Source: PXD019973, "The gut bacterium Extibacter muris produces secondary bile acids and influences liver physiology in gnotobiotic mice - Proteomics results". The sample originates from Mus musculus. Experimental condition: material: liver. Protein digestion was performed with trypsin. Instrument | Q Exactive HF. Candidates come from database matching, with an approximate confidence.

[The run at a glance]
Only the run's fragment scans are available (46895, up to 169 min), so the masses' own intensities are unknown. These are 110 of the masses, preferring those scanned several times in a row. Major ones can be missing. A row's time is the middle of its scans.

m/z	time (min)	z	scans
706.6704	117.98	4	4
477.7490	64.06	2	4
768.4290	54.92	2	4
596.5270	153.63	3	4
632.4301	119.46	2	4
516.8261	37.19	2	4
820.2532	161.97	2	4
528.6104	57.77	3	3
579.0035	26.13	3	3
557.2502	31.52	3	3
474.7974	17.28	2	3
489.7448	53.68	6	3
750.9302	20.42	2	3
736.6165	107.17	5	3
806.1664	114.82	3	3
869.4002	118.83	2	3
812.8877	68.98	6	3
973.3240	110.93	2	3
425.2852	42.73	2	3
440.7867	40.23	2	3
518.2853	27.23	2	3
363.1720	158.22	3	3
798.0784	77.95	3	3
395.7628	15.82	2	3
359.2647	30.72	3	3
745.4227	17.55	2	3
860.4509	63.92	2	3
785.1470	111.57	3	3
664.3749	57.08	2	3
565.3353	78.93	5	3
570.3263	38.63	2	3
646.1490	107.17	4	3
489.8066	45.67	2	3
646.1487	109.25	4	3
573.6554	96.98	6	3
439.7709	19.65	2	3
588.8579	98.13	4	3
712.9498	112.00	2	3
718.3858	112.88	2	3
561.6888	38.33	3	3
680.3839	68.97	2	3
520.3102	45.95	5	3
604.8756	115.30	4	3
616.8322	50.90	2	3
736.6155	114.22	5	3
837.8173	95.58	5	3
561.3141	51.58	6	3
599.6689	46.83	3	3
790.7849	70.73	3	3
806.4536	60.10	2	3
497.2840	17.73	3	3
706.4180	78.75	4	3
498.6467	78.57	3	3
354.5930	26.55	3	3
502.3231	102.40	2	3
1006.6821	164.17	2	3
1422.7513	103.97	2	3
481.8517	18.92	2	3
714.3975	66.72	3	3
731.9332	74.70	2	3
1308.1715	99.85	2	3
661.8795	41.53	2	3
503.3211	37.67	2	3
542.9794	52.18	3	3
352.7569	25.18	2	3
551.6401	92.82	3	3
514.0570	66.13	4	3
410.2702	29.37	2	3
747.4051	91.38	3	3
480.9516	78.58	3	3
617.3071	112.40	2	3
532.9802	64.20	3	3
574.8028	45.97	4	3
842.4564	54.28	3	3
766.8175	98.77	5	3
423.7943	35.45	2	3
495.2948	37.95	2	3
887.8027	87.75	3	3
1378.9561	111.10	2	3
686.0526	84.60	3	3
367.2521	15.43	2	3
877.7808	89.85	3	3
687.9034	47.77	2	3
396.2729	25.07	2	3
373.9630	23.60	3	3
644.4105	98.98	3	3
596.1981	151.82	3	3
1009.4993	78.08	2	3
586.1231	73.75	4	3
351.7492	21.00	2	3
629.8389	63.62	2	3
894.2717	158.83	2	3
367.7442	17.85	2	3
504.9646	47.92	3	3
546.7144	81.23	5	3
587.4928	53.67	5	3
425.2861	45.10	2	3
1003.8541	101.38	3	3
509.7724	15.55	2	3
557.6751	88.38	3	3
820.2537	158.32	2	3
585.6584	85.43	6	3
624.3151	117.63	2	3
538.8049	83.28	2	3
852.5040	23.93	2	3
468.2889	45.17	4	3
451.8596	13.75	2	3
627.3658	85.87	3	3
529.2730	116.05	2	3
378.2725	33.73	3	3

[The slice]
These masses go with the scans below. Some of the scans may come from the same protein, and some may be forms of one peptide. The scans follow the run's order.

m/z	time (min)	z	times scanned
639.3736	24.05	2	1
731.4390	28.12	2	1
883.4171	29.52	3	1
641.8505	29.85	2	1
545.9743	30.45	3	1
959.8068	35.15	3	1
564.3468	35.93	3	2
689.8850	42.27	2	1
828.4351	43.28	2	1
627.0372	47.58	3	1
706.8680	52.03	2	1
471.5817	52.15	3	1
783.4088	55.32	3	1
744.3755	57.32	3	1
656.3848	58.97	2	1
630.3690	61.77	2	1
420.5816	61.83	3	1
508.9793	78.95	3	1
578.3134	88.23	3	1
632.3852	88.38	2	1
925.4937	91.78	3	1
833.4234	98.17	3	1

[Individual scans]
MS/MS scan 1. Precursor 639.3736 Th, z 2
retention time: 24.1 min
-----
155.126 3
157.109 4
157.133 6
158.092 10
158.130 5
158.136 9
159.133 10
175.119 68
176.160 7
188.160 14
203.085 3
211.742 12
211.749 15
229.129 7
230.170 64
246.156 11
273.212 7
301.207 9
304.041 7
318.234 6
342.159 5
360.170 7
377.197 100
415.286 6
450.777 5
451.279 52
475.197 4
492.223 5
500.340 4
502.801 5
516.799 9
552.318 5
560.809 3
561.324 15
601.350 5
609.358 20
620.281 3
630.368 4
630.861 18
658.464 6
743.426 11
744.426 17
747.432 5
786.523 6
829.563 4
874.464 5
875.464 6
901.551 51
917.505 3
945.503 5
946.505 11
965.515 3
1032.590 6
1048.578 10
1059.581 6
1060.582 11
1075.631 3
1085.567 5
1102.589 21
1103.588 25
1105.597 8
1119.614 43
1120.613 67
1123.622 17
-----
First choice: (tmt)-AK(tmt)QDMAR - high
Ions assigned:
ion	m/z
y1+	175.119
y2+	246.156
y3+	377.197
y4+	492.223
y5+	620.281
b1+	301.207
b2+	658.464
b3+	786.523
b4+	901.551
b4++	451.279
b5+	1032.590
b5++	516.799
b6++	552.318
y1-H2O+	157.109
y1-NH3+	158.092
y2-NH3+	229.129
y3-NH3+	360.170
y4-NH3+	475.197
a1+	273.212
prec-H2O++	630.368
prec-NH3++	630.861
internal MA	203.085
internal K(tmt)QD	601.350
cleaved tag	230.170

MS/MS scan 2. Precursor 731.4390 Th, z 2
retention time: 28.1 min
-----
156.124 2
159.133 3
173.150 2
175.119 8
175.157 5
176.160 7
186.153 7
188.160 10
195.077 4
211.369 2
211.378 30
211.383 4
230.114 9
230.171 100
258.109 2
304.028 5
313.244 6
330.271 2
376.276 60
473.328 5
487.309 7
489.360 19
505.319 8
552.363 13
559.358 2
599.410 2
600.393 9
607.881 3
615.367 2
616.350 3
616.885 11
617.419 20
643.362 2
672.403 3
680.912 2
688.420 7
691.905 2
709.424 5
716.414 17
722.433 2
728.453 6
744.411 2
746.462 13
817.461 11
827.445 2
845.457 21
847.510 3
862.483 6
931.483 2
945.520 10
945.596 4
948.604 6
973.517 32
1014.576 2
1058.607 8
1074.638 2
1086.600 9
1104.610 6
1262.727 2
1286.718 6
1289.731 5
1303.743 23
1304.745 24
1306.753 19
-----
First choice: TQEK(tmt)EQIK(tmt) - high
Ions assigned:
ion	m/z
y1+	376.276
y2+	489.360
y3+	617.419
y4+	746.462
y5++	552.363
y6++	616.885
y7++	680.912
b2+	230.114
b4+	716.414
b5+	845.457
b6+	973.517
b7+	1086.600
y3-H2O+	599.410
y3-NH3+	600.393
y4-H2O+	728.453
y6-H2O++	607.881
y7-NH3++	672.403
b5-H2O+	827.445
a4+	688.420
a5+	817.461
a6+	945.520
a7+	1058.607
prec-H2O++	722.433
internal QEK(tmt)	615.367
internal EK(tmt)E	616.350
internal QEK(tmt)E	744.411
cleaved tag	230.171

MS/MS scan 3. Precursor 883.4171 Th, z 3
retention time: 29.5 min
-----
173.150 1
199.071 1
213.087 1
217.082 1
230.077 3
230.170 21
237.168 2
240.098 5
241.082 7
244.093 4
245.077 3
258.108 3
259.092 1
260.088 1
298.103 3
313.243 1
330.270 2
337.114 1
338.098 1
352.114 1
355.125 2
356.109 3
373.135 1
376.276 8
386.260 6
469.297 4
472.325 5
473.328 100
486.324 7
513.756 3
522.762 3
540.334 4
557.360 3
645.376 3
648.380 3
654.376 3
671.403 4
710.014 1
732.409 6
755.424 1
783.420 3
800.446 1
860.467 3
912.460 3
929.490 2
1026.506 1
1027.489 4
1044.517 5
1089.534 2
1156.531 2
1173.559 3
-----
First choice: QK(tmt)ANEEDEQEEGGDGASGDPK(tmt) - high
Ions assigned:
ion	m/z
y1+	376.276
y2+	473.328
y2++	237.168
y4+	645.376
y5+	732.409
y7+	860.467
y10+	1089.534
b2+	486.324
b3+	557.360
b4+	671.403
b5+	800.446
b6+	929.490
b7+	1044.517
b7++	522.762
b8+	1173.559
b2-NH3+	469.297
b3-NH3+	540.334
b4-NH3+	654.376
b5-NH3+	783.420
b6-NH3+	912.460
b7-H2O+	1026.506
b7-NH3+	1027.489
b7-H2O++	513.756
b8-NH3+	1156.531
internal DP	213.087
internal ED-CO	217.082
internal GGD	230.077
internal EQ-H2O	240.098
internal EE-H2O	241.082
internal NE	244.093
internal ED	245.077
internal EQ	258.108
internal EE	259.092
internal SGD	260.088
internal NEE-H2O	355.125
internal NEE	373.135
cleaved tag	230.170

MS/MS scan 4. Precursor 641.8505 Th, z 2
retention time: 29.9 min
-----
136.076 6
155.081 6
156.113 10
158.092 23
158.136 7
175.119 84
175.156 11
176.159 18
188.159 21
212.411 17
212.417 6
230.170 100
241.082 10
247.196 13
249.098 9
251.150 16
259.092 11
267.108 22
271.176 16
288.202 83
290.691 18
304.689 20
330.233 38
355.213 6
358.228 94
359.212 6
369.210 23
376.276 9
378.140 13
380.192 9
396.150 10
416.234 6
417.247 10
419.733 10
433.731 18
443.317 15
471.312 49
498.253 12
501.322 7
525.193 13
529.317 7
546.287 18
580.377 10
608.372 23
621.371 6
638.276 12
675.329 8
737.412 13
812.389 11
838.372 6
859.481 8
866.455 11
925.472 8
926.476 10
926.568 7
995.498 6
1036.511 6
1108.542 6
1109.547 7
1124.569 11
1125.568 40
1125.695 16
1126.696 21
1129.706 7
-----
First choice: (tmt)-QIHEEEIR - high
Ions assigned:
ion	m/z
y1+	175.119
y2+	288.202
y3+	417.247
y4+	546.287
y5+	675.329
y6+	812.389
y7+	925.472
b1+	358.228
b2+	471.312
b3+	608.372
b4+	737.412
b4++	369.210
b5+	866.455
b5++	433.731
b6+	995.498
b6++	498.253
y1-NH3+	158.092
y2-NH3+	271.176
a1+	330.233
a2+	443.317
a3+	580.377
internal EE-H2O	241.082
internal HE-H2O	249.098
internal IH	251.150
internal EE	259.092
internal HE	267.108
internal HEE-H2O	378.140
internal IHE	380.192
internal HEE	396.150
internal HEEE	525.193
cleaved tag	230.170

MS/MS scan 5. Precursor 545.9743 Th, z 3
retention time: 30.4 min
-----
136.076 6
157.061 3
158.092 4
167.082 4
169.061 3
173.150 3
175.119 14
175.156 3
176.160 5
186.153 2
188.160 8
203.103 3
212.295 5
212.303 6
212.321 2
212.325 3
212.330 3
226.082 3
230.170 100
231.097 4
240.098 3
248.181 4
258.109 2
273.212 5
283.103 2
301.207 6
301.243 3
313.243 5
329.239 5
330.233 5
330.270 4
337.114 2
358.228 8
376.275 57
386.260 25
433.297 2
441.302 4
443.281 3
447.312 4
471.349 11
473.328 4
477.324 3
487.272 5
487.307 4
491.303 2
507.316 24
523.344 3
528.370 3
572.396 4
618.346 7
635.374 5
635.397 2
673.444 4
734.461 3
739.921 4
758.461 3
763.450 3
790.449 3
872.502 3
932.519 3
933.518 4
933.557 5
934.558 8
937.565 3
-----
First choice: LK(tmt)TEGNEQMK(tmt) - high
Ions assigned:
ion	m/z
y1+	376.275
y2+	507.316
y3+	635.374
b2+	471.349
b3+	572.396
b5+	758.461
b6+	872.502
y3-NH3+	618.346
cleaved tag	230.170

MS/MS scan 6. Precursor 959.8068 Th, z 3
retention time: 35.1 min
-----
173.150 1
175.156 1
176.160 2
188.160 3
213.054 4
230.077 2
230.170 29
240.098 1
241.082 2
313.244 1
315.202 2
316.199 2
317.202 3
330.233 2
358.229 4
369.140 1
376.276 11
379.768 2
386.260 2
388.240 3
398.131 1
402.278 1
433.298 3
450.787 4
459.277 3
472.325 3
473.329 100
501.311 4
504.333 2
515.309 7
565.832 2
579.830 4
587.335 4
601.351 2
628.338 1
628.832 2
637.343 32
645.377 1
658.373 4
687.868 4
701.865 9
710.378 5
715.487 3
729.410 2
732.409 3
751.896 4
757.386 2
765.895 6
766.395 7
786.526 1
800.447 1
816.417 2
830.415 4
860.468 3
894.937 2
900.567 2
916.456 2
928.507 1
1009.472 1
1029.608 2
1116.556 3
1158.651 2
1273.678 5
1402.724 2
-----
Compared with scan 3, this peptide measures about 229.17 Da heavier. Recurring here: that scan's y1+, y2+, y4+, y5+ and y7+. Moved by the same mass: scan 3's b2+ to 715.487, b3+ to 786.526, b4+ to 900.567, b5+ to 1029.608, b6+ to 1158.651.
First choice: (tmt)-QK(tmt)ANEEDEQEEGGDGASGDPK(tmt) - high
Ions assigned:
ion	m/z
y1+	376.276
y2+	473.329
y4+	645.377
y5+	732.409
y7+	860.468
b1+	358.229
b2+	715.487
b3+	786.526
b4+	900.567
b4++	450.787
b5+	1029.608
b5++	515.309
b6+	1158.651
b6++	579.830
b7+	1273.678
b7++	637.343
b8+	1402.724
b8++	701.865
b9++	765.895
b10++	830.415
b11++	894.937
b14++	1009.472
b7-NH3++	628.832
b9-NH3++	757.386
a1+	330.233
internal GGD	230.077
cleaved tag	230.170
b9++ isotope	766.395

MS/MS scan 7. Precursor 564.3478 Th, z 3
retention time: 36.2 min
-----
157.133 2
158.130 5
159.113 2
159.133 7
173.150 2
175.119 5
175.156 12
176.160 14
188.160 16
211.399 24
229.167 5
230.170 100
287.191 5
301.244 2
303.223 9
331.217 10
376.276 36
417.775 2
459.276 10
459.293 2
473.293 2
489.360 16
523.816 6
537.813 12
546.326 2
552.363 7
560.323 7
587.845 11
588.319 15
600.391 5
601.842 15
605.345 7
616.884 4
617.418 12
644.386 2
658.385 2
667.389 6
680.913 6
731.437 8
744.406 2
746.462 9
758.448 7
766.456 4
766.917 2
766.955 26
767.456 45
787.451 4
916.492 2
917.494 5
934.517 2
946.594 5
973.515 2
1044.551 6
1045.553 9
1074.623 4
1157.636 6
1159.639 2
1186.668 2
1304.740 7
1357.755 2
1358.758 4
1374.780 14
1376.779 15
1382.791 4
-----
Relative to scan 2, this peptide measures about 229.16 Da heavier. Shared peaks include that scan's y1+, y2+, y3+, y4+, y5++, y6++ and y7++. Shifted by that mass: scan 2's b2+ to 459.276, b5+ to 1074.623.
First choice: (tmt)-TQEK(tmt)EQIK(tmt) - high
Ions assigned:
ion	m/z
y1+	376.276
y2+	489.360
y3+	617.418
y4+	746.462
y5++	552.363
y6++	616.884
y7++	680.913
b1+	331.217
b2+	459.276
b3+	588.319
b4++	473.293
b5+	1074.623
b5++	537.813
b6++	601.842
b7++	658.385
y3-NH3+	600.391
a1+	303.223
a3+	560.323
internal QEK(tmt)E	744.406
cleaved tag	230.170

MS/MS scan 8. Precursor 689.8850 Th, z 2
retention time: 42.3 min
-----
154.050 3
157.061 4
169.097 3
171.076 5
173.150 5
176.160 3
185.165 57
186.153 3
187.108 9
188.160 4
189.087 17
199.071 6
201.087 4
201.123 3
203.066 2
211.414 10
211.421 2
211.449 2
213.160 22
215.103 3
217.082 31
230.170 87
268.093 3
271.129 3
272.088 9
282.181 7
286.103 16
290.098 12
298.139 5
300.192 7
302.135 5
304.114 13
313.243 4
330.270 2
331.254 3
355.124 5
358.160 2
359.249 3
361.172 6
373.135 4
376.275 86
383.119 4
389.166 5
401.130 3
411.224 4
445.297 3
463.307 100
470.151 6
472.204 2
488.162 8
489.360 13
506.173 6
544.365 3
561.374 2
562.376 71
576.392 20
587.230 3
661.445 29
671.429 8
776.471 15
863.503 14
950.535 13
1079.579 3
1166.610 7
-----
First choice: LVSESSDVVSK(tmt) - high
Ions assigned:
ion	m/z
y1+	376.275
y2+	463.307
y3+	562.376
y4+	661.445
y5+	776.471
y6+	863.503
y7+	950.535
y8+	1079.579
y9+	1166.610
b2+	213.160
b3+	300.192
y1-NH3+	359.249
y2-H2O+	445.297
y3-H2O+	544.365
b3-H2O+	282.181
b4-H2O+	411.224
a2+	185.165
internal VS-H2O	169.097
internal VS	187.108
internal SE-CO	189.087
internal SE-H2O	199.071
internal SD	203.066
internal DV	215.103
internal SE	217.082
internal SSD-H2O	272.088
internal SES-H2O	286.103
internal SSD	290.098
internal SDV	302.135
internal SES	304.114
internal SSDV	389.166
cleaved tag	230.170

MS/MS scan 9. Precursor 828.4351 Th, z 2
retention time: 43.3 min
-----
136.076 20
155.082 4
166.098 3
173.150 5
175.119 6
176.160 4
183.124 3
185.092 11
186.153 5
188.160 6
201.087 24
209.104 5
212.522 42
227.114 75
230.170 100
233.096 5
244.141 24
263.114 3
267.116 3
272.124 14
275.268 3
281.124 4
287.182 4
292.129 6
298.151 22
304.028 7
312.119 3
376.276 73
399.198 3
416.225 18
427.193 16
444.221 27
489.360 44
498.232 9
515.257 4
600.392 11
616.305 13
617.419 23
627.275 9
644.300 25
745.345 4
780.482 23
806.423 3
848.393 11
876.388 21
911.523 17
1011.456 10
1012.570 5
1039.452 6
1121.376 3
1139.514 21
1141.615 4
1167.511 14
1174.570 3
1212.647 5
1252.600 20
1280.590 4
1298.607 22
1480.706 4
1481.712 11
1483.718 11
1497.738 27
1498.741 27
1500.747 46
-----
First choice: SRAEAETMYQIK(tmt) - high
Ions assigned:
ion	m/z
y1+	376.276
y2+	489.360
y3+	617.419
y4+	780.482
y5+	911.523
y6+	1012.570
y7+	1141.615
y8+	1212.647
b2+	244.141
b4+	444.221
b5+	515.257
b6+	644.300
b7+	745.345
b8+	876.388
b9+	1039.452
b10+	1167.511
b11+	1280.590
y3-NH3+	600.392
b2-NH3+	227.114
b3-NH3+	298.151
b4-NH3+	427.193
b5-NH3+	498.232
b6-NH3+	627.275
a3+	287.182
a4+	416.225
a6+	616.305
a8+	848.393
a9+	1011.456
a10+	1139.514
a11+	1252.600
internal AE	201.087
internal TM	233.096
internal AEA	272.124
internal YQ	292.129
immonium Y	136.076
cleaved tag	230.170

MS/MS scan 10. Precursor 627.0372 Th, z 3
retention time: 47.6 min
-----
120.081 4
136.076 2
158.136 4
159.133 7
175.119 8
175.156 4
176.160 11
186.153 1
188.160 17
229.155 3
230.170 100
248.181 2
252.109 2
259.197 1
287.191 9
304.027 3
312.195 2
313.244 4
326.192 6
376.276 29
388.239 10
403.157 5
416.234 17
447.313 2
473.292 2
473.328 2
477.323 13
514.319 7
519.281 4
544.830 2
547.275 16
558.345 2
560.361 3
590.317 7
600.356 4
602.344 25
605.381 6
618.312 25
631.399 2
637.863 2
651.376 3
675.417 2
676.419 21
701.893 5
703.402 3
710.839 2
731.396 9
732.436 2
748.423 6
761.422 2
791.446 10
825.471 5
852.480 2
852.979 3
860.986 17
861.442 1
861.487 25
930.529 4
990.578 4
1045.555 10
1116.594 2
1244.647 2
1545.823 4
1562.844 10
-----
First choice: (tmt)-GEMAIK(tmt)DAQTK(tmt) - high
Ions assigned:
ion	m/z
y1+	376.276
y2+	477.323
y3+	605.381
y4+	676.419
y5+	791.446
y7++	631.399
y9++	732.436
b1+	287.191
b2+	416.234
b3+	547.275
b4+	618.312
b5+	731.396
b6++	544.830
b7++	602.344
b8++	637.863
b9++	701.893
a1+	259.197
a2+	388.239
a3+	519.281
a4+	590.317
a5+	703.402
cleaved tag	230.170

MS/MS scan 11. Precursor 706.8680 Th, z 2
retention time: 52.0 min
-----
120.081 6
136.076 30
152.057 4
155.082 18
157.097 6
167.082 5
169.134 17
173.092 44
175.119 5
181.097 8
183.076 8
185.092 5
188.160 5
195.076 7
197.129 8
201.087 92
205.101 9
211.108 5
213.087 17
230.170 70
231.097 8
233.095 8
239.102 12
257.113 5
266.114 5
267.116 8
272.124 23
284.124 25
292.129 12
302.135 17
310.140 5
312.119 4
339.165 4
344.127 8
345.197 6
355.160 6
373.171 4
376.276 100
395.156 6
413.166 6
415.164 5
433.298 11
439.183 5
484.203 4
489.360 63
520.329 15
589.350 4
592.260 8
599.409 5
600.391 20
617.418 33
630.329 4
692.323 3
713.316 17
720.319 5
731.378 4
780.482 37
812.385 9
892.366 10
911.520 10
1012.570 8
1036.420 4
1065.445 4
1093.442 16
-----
Compared with scan 9, the neutral mass is about 243.13 Da lighter. Recurring here: that scan's y1+, y2+, y3+, y4+, y5+ and y6+. Moved by the same mass: that scan's b4+ to 201.087 (b2+ here), b5+ to 272.124 (b3+ here).
First choice: AEAETMYQIK(tmt) - high
Ions assigned:
ion	m/z
y1+	376.276
y2+	489.360
y3+	617.418
y4+	780.482
y5+	911.520
y6+	1012.570
b2+	201.087
b3+	272.124
y3-H2O+	599.409
y3-NH3+	600.391
b2-H2O+	183.076
b5-H2O+	484.203
a2+	173.092
internal TM-CO	205.101
internal ET-H2O	213.087
internal ET	231.097
internal TM	233.095
internal AET-H2O	284.124
internal YQ	292.129
internal AET	302.135
immonium Y	136.076
cleaved tag	230.170

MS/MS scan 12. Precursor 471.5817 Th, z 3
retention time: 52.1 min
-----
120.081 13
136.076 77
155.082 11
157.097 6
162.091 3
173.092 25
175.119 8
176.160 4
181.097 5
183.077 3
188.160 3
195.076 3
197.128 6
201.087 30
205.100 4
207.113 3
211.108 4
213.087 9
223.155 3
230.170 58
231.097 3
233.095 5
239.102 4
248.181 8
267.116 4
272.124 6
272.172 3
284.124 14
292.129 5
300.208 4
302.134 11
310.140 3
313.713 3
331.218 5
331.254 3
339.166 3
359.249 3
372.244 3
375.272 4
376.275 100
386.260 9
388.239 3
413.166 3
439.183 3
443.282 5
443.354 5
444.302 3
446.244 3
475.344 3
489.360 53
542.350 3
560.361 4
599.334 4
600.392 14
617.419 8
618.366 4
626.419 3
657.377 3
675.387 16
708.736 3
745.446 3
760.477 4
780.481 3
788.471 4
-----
The same neutral mass as scan 11, at another charge and at about the same time. Recurring here: scan 11's b2+, b3+, y1+, y2+, y3+ and y4+.
First choice: AEAETMYQIK(tmt) - high
Ions assigned:
ion	m/z
y1+	376.275
y2+	489.360
y3+	617.419
y4+	780.481
b2+	201.087
b3+	272.124
y1-NH3+	359.249
y3-NH3+	600.392
b2-H2O+	183.077
a2+	173.092
internal TM-CO	205.100
internal ET-H2O	213.087
internal ET	231.097
internal TM	233.095
internal AET-H2O	284.124
internal YQ	292.129
internal AET	302.134
immonium Y	136.076
cleaved tag	230.170

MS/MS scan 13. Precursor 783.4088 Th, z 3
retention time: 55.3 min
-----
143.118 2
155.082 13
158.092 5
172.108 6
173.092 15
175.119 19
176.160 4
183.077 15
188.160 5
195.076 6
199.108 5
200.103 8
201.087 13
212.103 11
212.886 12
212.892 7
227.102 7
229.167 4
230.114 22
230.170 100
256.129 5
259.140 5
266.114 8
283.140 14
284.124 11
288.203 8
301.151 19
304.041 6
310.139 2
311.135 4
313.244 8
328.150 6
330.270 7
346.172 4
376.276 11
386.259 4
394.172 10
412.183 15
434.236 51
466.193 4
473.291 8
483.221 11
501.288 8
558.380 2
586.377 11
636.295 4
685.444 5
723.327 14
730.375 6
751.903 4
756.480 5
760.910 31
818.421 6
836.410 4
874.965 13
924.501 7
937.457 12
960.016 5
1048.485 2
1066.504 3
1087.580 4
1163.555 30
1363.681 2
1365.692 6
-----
First choice: EATQAVLDK(tmt)PETLSSDASTR - high
Ions assigned:
ion	m/z
y1+	175.119
y4+	434.236
y6+	636.295
y7+	723.327
y8+	836.410
y9+	937.457
y10+	1066.504
y11+	1163.555
y12++	760.910
y13++	818.421
y14++	874.965
y15++	924.501
y16++	960.016
b2+	201.087
y1-NH3+	158.092
y2-NH3+	259.140
y3-NH3+	346.172
y6-NH3++	310.139
y10-H2O+	1048.485
y12-H2O++	751.903
b2-H2O+	183.077
b3-H2O+	284.124
b4-H2O+	412.183
b5-H2O+	483.221
a2+	173.092
internal QA-CO	172.108
internal PE-CO	199.108
internal QA	200.103
internal TQ-H2O	212.103
internal PE	227.102
internal TQ	230.114
internal ATQ-H2O	283.140
internal ATQ	301.151
internal PET	328.150
internal DK(tmt)	473.291
internal LDK(tmt)	586.377
internal VLDK(tmt)	685.444
cleaved tag	230.170

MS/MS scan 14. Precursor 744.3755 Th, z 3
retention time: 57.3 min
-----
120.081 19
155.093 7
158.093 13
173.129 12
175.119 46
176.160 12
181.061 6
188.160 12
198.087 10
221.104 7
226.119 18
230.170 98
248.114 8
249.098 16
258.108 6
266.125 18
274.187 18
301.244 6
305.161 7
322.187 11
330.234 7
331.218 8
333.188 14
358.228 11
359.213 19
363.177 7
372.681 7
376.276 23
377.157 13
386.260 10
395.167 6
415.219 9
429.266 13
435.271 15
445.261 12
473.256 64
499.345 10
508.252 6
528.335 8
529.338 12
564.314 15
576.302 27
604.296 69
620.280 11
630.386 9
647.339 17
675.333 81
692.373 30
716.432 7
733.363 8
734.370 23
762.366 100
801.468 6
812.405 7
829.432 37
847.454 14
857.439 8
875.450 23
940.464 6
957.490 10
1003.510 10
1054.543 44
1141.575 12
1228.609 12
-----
First choice: (tmt)-ENMASLQSSPQHQELFR - high
Ions assigned:
ion	m/z
y1+	175.119
y2+	322.187
y3+	435.271
y4+	564.314
y5+	692.373
y6+	829.432
y6++	415.219
y7+	957.490
y8+	1054.543
y9+	1141.575
y10+	1228.609
b1+	359.213
b2+	473.256
b3+	604.296
b4+	675.333
b5+	762.366
b6+	875.450
b7+	1003.510
y1-NH3+	158.093
y2-NH3+	305.161
y6-NH3+	812.405
y7-NH3+	940.464
b6-H2O+	857.439
a1+	331.218
a2+	445.261
a3+	576.302
a4+	647.339
a5+	734.370
a6+	847.454
internal PQ	226.119
internal QE	258.108
internal QH	266.125
internal PQH	363.177
internal HQE-H2O	377.157
internal HQE	395.167
internal HQEL	508.252
internal PQHQE	620.280
internal PQHQEL	733.363
immonium F	120.081
cleaved tag	230.170

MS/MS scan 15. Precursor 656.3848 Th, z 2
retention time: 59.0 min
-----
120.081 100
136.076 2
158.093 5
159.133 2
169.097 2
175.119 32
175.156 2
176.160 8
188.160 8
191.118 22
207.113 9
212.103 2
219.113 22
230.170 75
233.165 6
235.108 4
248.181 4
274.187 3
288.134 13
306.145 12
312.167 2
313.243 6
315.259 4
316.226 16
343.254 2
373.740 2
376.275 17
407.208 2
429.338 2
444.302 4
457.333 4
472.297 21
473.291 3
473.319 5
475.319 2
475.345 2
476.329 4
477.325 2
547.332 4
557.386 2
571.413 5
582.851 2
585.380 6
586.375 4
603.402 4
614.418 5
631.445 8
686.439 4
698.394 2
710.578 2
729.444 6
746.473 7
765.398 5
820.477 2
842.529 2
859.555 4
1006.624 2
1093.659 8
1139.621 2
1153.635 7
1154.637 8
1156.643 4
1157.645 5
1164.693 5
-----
First choice: FASFIDK(tmt)VR - high
Ions assigned:
ion	m/z
y1+	175.119
y2+	274.187
y3+	631.445
y4+	746.473
y4++	373.740
y5+	859.555
y6+	1006.624
y7+	1093.659
y7++	547.332
y8+	1164.693
y8++	582.851
b2+	219.113
b3+	306.145
y1-NH3+	158.093
y3-NH3+	614.418
y4-NH3+	729.444
y5-NH3+	842.529
b3-H2O+	288.134
a2+	191.118
internal SF-CO	207.113
internal SF	235.108
internal K(tmt)V-CO	429.338
internal K(tmt)V	457.333
internal DK(tmt)	473.291
internal IDK(tmt)	586.375
immonium F	120.081
cleaved tag	230.170

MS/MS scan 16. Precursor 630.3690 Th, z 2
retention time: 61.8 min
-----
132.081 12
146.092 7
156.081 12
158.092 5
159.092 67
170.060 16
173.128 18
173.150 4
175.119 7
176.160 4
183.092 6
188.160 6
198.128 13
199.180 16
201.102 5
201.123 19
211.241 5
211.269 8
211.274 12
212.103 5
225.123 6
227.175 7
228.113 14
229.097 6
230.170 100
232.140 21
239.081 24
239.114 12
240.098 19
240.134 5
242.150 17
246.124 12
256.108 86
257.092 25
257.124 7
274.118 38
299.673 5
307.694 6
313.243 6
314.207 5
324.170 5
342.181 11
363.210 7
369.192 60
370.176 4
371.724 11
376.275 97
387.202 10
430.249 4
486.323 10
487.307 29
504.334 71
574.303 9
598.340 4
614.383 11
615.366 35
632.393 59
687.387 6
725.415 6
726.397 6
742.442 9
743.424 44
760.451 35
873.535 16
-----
First choice: WSLLQQQK(tmt) - high
Ions assigned:
ion	m/z
y1+	376.275
y2+	504.334
y3+	632.393
y4+	760.451
y5+	873.535
b2+	274.118
b3+	387.202
y2-H2O+	486.323
y2-NH3+	487.307
y3-H2O+	614.383
y3-NH3+	615.366
y4-H2O+	742.442
y4-NH3+	743.424
b2-H2O+	256.108
b3-H2O+	369.192
a2+	246.124
internal SL-CO	173.128
internal LL-CO	199.180
internal SL	201.123
internal LL	227.175
internal LQ	242.150
internal QQ	257.124
internal SLL	314.207
immonium W	159.092
cleaved tag	230.170

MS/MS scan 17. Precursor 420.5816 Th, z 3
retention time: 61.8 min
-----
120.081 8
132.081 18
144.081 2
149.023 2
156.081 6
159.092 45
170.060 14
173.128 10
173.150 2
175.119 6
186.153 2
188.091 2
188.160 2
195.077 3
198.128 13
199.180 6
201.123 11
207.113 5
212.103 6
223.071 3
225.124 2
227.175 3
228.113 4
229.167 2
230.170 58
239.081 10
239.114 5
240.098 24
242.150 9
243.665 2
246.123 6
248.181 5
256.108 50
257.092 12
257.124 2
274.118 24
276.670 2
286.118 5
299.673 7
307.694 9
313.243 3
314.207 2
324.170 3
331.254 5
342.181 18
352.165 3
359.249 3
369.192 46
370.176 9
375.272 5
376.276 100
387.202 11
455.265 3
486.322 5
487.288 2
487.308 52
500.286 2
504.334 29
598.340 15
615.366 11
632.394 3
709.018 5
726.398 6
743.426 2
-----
Same neutral mass as scan 16, at another charge and at about the same time. Shared peaks include that scan's b2+, b3+, y1+, y2+ and y3+.
First choice: WSLLQQQK(tmt) - high
Ions assigned:
ion	m/z
y1+	376.276
y2+	504.334
y3+	632.394
b2+	274.118
b3+	387.202
b4+	500.286
y1-NH3+	359.249
y2-H2O+	486.322
y2-NH3+	487.308
y3-NH3+	615.366
y4-NH3+	743.426
b2-H2O+	256.108
b3-H2O+	369.192
a2+	246.123
internal SL-CO	173.128
internal LL-CO	199.180
internal SL	201.123
internal LL	227.175
internal LQ	242.150
internal QQ	257.124
internal SLL	314.207
immonium W	159.092
cleaved tag	230.170

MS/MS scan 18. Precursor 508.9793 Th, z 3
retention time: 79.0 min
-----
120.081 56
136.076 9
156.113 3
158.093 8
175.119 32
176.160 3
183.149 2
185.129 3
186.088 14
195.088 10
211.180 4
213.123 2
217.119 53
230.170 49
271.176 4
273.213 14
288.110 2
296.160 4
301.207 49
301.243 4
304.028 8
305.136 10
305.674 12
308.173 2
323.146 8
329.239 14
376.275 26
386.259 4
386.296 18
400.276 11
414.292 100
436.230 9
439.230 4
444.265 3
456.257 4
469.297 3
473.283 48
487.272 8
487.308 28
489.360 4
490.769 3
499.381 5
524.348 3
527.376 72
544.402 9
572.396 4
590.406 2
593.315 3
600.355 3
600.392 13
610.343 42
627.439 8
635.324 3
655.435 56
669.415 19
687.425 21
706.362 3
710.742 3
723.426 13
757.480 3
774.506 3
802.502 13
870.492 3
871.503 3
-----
First choice: (tmt)-AIIQFLHGQLR - high
Ions assigned:
ion	m/z
y1+	175.119
y4+	473.283
y5+	610.343
y5++	305.674
y6+	723.426
y7+	870.492
b1+	301.207
b2+	414.292
b3+	527.376
b4+	655.435
b5+	802.502
y1-NH3+	158.093
y2-NH3+	271.176
y4-NH3+	456.257
y5-NH3+	593.315
a1+	273.213
a2+	386.296
a3+	499.381
a4+	627.439
a5+	774.506
internal GQ	186.088
internal HG	195.088
internal LHG	308.173
internal HGQ	323.146
internal LHGQ	436.230
immonium F	120.081
cleaved tag	230.170
y7+ isotope	871.503

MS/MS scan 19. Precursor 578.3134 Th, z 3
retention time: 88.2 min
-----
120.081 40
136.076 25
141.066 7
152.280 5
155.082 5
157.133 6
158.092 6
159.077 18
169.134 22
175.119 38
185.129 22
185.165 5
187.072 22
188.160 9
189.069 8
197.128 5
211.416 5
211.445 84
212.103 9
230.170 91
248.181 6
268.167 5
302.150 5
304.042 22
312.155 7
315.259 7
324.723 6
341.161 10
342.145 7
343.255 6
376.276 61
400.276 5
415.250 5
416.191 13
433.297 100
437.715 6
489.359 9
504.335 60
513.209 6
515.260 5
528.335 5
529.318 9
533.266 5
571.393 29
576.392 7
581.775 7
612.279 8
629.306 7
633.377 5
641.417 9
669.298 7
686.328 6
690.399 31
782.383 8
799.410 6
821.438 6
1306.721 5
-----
First choice: NPFGNVGLLMGEAGK(tmt) - high
Ions assigned:
ion	m/z
y1+	376.276
y2+	433.297
y3+	504.335
y4+	633.377
y5+	690.399
y6+	821.438
b2+	212.103
b4+	416.191
b6+	629.306
b7+	686.328
b8+	799.410
b3-H2O+	341.161
b3-NH3+	342.145
b5-NH3+	513.209
b6-NH3+	612.279
b7-NH3+	669.298
b8-NH3+	782.383
internal GE-CO	159.077
internal GE	187.072
internal MG	189.069
internal PFG	302.150
internal PFGNV	515.260
immonium F	120.081
cleaved tag	230.170

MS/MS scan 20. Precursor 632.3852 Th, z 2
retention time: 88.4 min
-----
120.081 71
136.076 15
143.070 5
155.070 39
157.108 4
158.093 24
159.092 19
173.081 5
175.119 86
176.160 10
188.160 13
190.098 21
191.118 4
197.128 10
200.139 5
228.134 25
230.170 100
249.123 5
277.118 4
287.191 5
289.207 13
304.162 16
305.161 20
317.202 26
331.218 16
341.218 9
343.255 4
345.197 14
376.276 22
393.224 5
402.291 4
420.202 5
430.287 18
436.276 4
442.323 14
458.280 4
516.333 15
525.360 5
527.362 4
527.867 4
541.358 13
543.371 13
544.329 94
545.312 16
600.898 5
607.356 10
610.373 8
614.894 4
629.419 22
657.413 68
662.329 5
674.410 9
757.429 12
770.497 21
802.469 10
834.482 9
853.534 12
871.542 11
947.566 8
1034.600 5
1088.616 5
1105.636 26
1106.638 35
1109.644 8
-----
First choice: (tmt)-SLNILTAFR - high
Ions assigned:
ion	m/z
y1+	175.119
y3+	393.224
y5+	607.356
y7+	834.482
y8+	947.566
b1+	317.202
b2+	430.287
b3+	544.329
b4+	657.413
b5+	770.497
b6+	871.542
y1-H2O+	157.108
y1-NH3+	158.093
y2-NH3+	305.161
b6-H2O+	853.534
a1+	289.207
a2+	402.291
a3+	516.333
a4+	629.419
internal LN-CO	200.139
internal LN	228.134
internal LNI	341.218
immonium F	120.081
cleaved tag	230.170

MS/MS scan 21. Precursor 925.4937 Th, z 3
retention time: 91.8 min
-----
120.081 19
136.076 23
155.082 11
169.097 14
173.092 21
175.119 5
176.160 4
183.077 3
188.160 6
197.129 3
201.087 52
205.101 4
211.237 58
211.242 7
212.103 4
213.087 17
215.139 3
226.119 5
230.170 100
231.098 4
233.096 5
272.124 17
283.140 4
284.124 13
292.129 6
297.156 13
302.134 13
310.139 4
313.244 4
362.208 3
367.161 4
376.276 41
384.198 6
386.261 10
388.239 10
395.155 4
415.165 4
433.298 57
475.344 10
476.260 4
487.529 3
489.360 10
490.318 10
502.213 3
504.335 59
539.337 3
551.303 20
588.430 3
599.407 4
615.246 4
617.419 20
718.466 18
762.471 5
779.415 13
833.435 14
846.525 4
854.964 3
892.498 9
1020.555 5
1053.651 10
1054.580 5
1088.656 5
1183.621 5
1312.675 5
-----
Relative to scan 12, this peptide measures about 1361.74 Da heavier. The peaks in common include that scan's b2+, b3+ and y1+.
First choice: AEAETMYQIK(tmt)YEELQTLAGK(tmt) - high
Ions assigned:
ion	m/z
y1+	376.276
y2+	433.298
y3+	504.335
y4+	617.419
y5+	718.466
y6+	846.525
y8+	1088.656
b2+	201.087
b3+	272.124
b5+	502.213
y4-H2O+	599.407
b2-H2O+	183.077
b6-H2O+	615.246
a2+	173.092
internal AET-H2O	284.124
internal AET	302.134
internal YQIK(tmt)	762.471
internal K(tmt)YEE	779.415
immonium Y	136.076
cleaved tag	230.170

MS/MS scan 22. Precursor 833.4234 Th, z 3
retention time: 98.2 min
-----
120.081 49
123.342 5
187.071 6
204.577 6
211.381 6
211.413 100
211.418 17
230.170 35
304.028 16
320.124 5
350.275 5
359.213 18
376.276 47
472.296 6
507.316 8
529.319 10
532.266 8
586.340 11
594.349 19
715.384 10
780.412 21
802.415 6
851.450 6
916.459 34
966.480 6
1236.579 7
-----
First choice: (tmt)-ELGGESNFGDALLDAGESMK(tmt) - high
Ions assigned:
ion	m/z
y1+	376.276
y2+	507.316
y3+	594.349
y5+	780.412
y6+	851.450
y7+	966.480
b1+	359.213
b2+	472.296
b3+	529.319
b4+	586.340
b5+	715.384
b6+	802.415
b7+	916.459
internal GE	187.071
internal FGD	320.124
immonium F	120.081
cleaved tag	230.170

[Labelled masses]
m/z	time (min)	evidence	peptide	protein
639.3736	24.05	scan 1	(tmt)-AK(tmt)QDMAR	Krt8 (or a close relative)
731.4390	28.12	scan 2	TQEK(tmt)EQIK(tmt)	Krt8 (or a close relative)
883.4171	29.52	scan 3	QK(tmt)ANEEDEQEEGGDGASGDPK(tmt)	Pdap1
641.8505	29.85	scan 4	(tmt)-QIHEEEIR	Krt8 (or a close relative)
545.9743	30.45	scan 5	LK(tmt)TEGNEQMK(tmt)	Sgta
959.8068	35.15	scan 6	(tmt)-QK(tmt)ANEEDEQEEGGDGASGDPK(tmt)	Pdap1
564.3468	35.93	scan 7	(tmt)-TQEK(tmt)EQIK(tmt)	Krt8 (or a close relative)
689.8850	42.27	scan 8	LVSESSDVVSK(tmt)	Krt8 (or a close relative)
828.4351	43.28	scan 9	SRAEAETMYQIK(tmt)	Krt8 (or a close relative)
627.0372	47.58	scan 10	(tmt)-GEMAIK(tmt)DAQTK(tmt)	Krt8 (or a close relative)
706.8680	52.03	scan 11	AEAETMYQIK(tmt)	Krt8 (or a close relative)
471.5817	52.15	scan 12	AEAETMYQIK(tmt)	Krt8 (or a close relative)
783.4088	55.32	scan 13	EATQAVLDK(tmt)PETLSSDASTR	Acadvl
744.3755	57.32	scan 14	(tmt)-ENMASLQSSPQHQELFR	Acadvl
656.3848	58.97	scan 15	FASFIDK(tmt)VR	Krt8 (or a close relative)
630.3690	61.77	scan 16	WSLLQQQK(tmt)	Krt8 (or a close relative)
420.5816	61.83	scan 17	WSLLQQQK(tmt)	Krt8 (or a close relative)
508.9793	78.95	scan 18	(tmt)-AIIQFLHGQLR	Sgta
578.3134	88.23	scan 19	NPFGNVGLLMGEAGK(tmt)	Acadvl
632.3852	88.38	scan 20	(tmt)-SLNILTAFR	Erp29
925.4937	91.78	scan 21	AEAETMYQIK(tmt)YEELQTLAGK(tmt)	Krt8 (or a close relative)
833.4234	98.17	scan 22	(tmt)-ELGGESNFGDALLDAGESMK(tmt)	Sh3gl1

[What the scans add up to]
- Scans 1, 2, 4, 7, 8, 9, 10, 11, 12, 15, 16, 17 and 21: 10 peptides of Keratin, type II cytoskeletal 8 (Krt8, P11679). These scans cover residues 95-102, 108-116, 129-136, 232-239, 280-301, 348-358, 369-375 and 480-490 of its 490 residues. 2 of the peptides could also come from a close relative.
- Scans 5 and 18: 2 peptides of Small glutamine-rich tetratricopeptide repeat-containing protein alpha (Sgta, Q8BJU0). These scans cover residues 10-20 and 95-104 of its 315 residues.
- Scans 13, 14 and 19: 3 peptides of Very long-chain specific acyl-CoA dehydrogenase, mitochondrial (Acadvl, P50544). These scans cover residues 44-63, 494-508 and 617-633 of its 656 residues.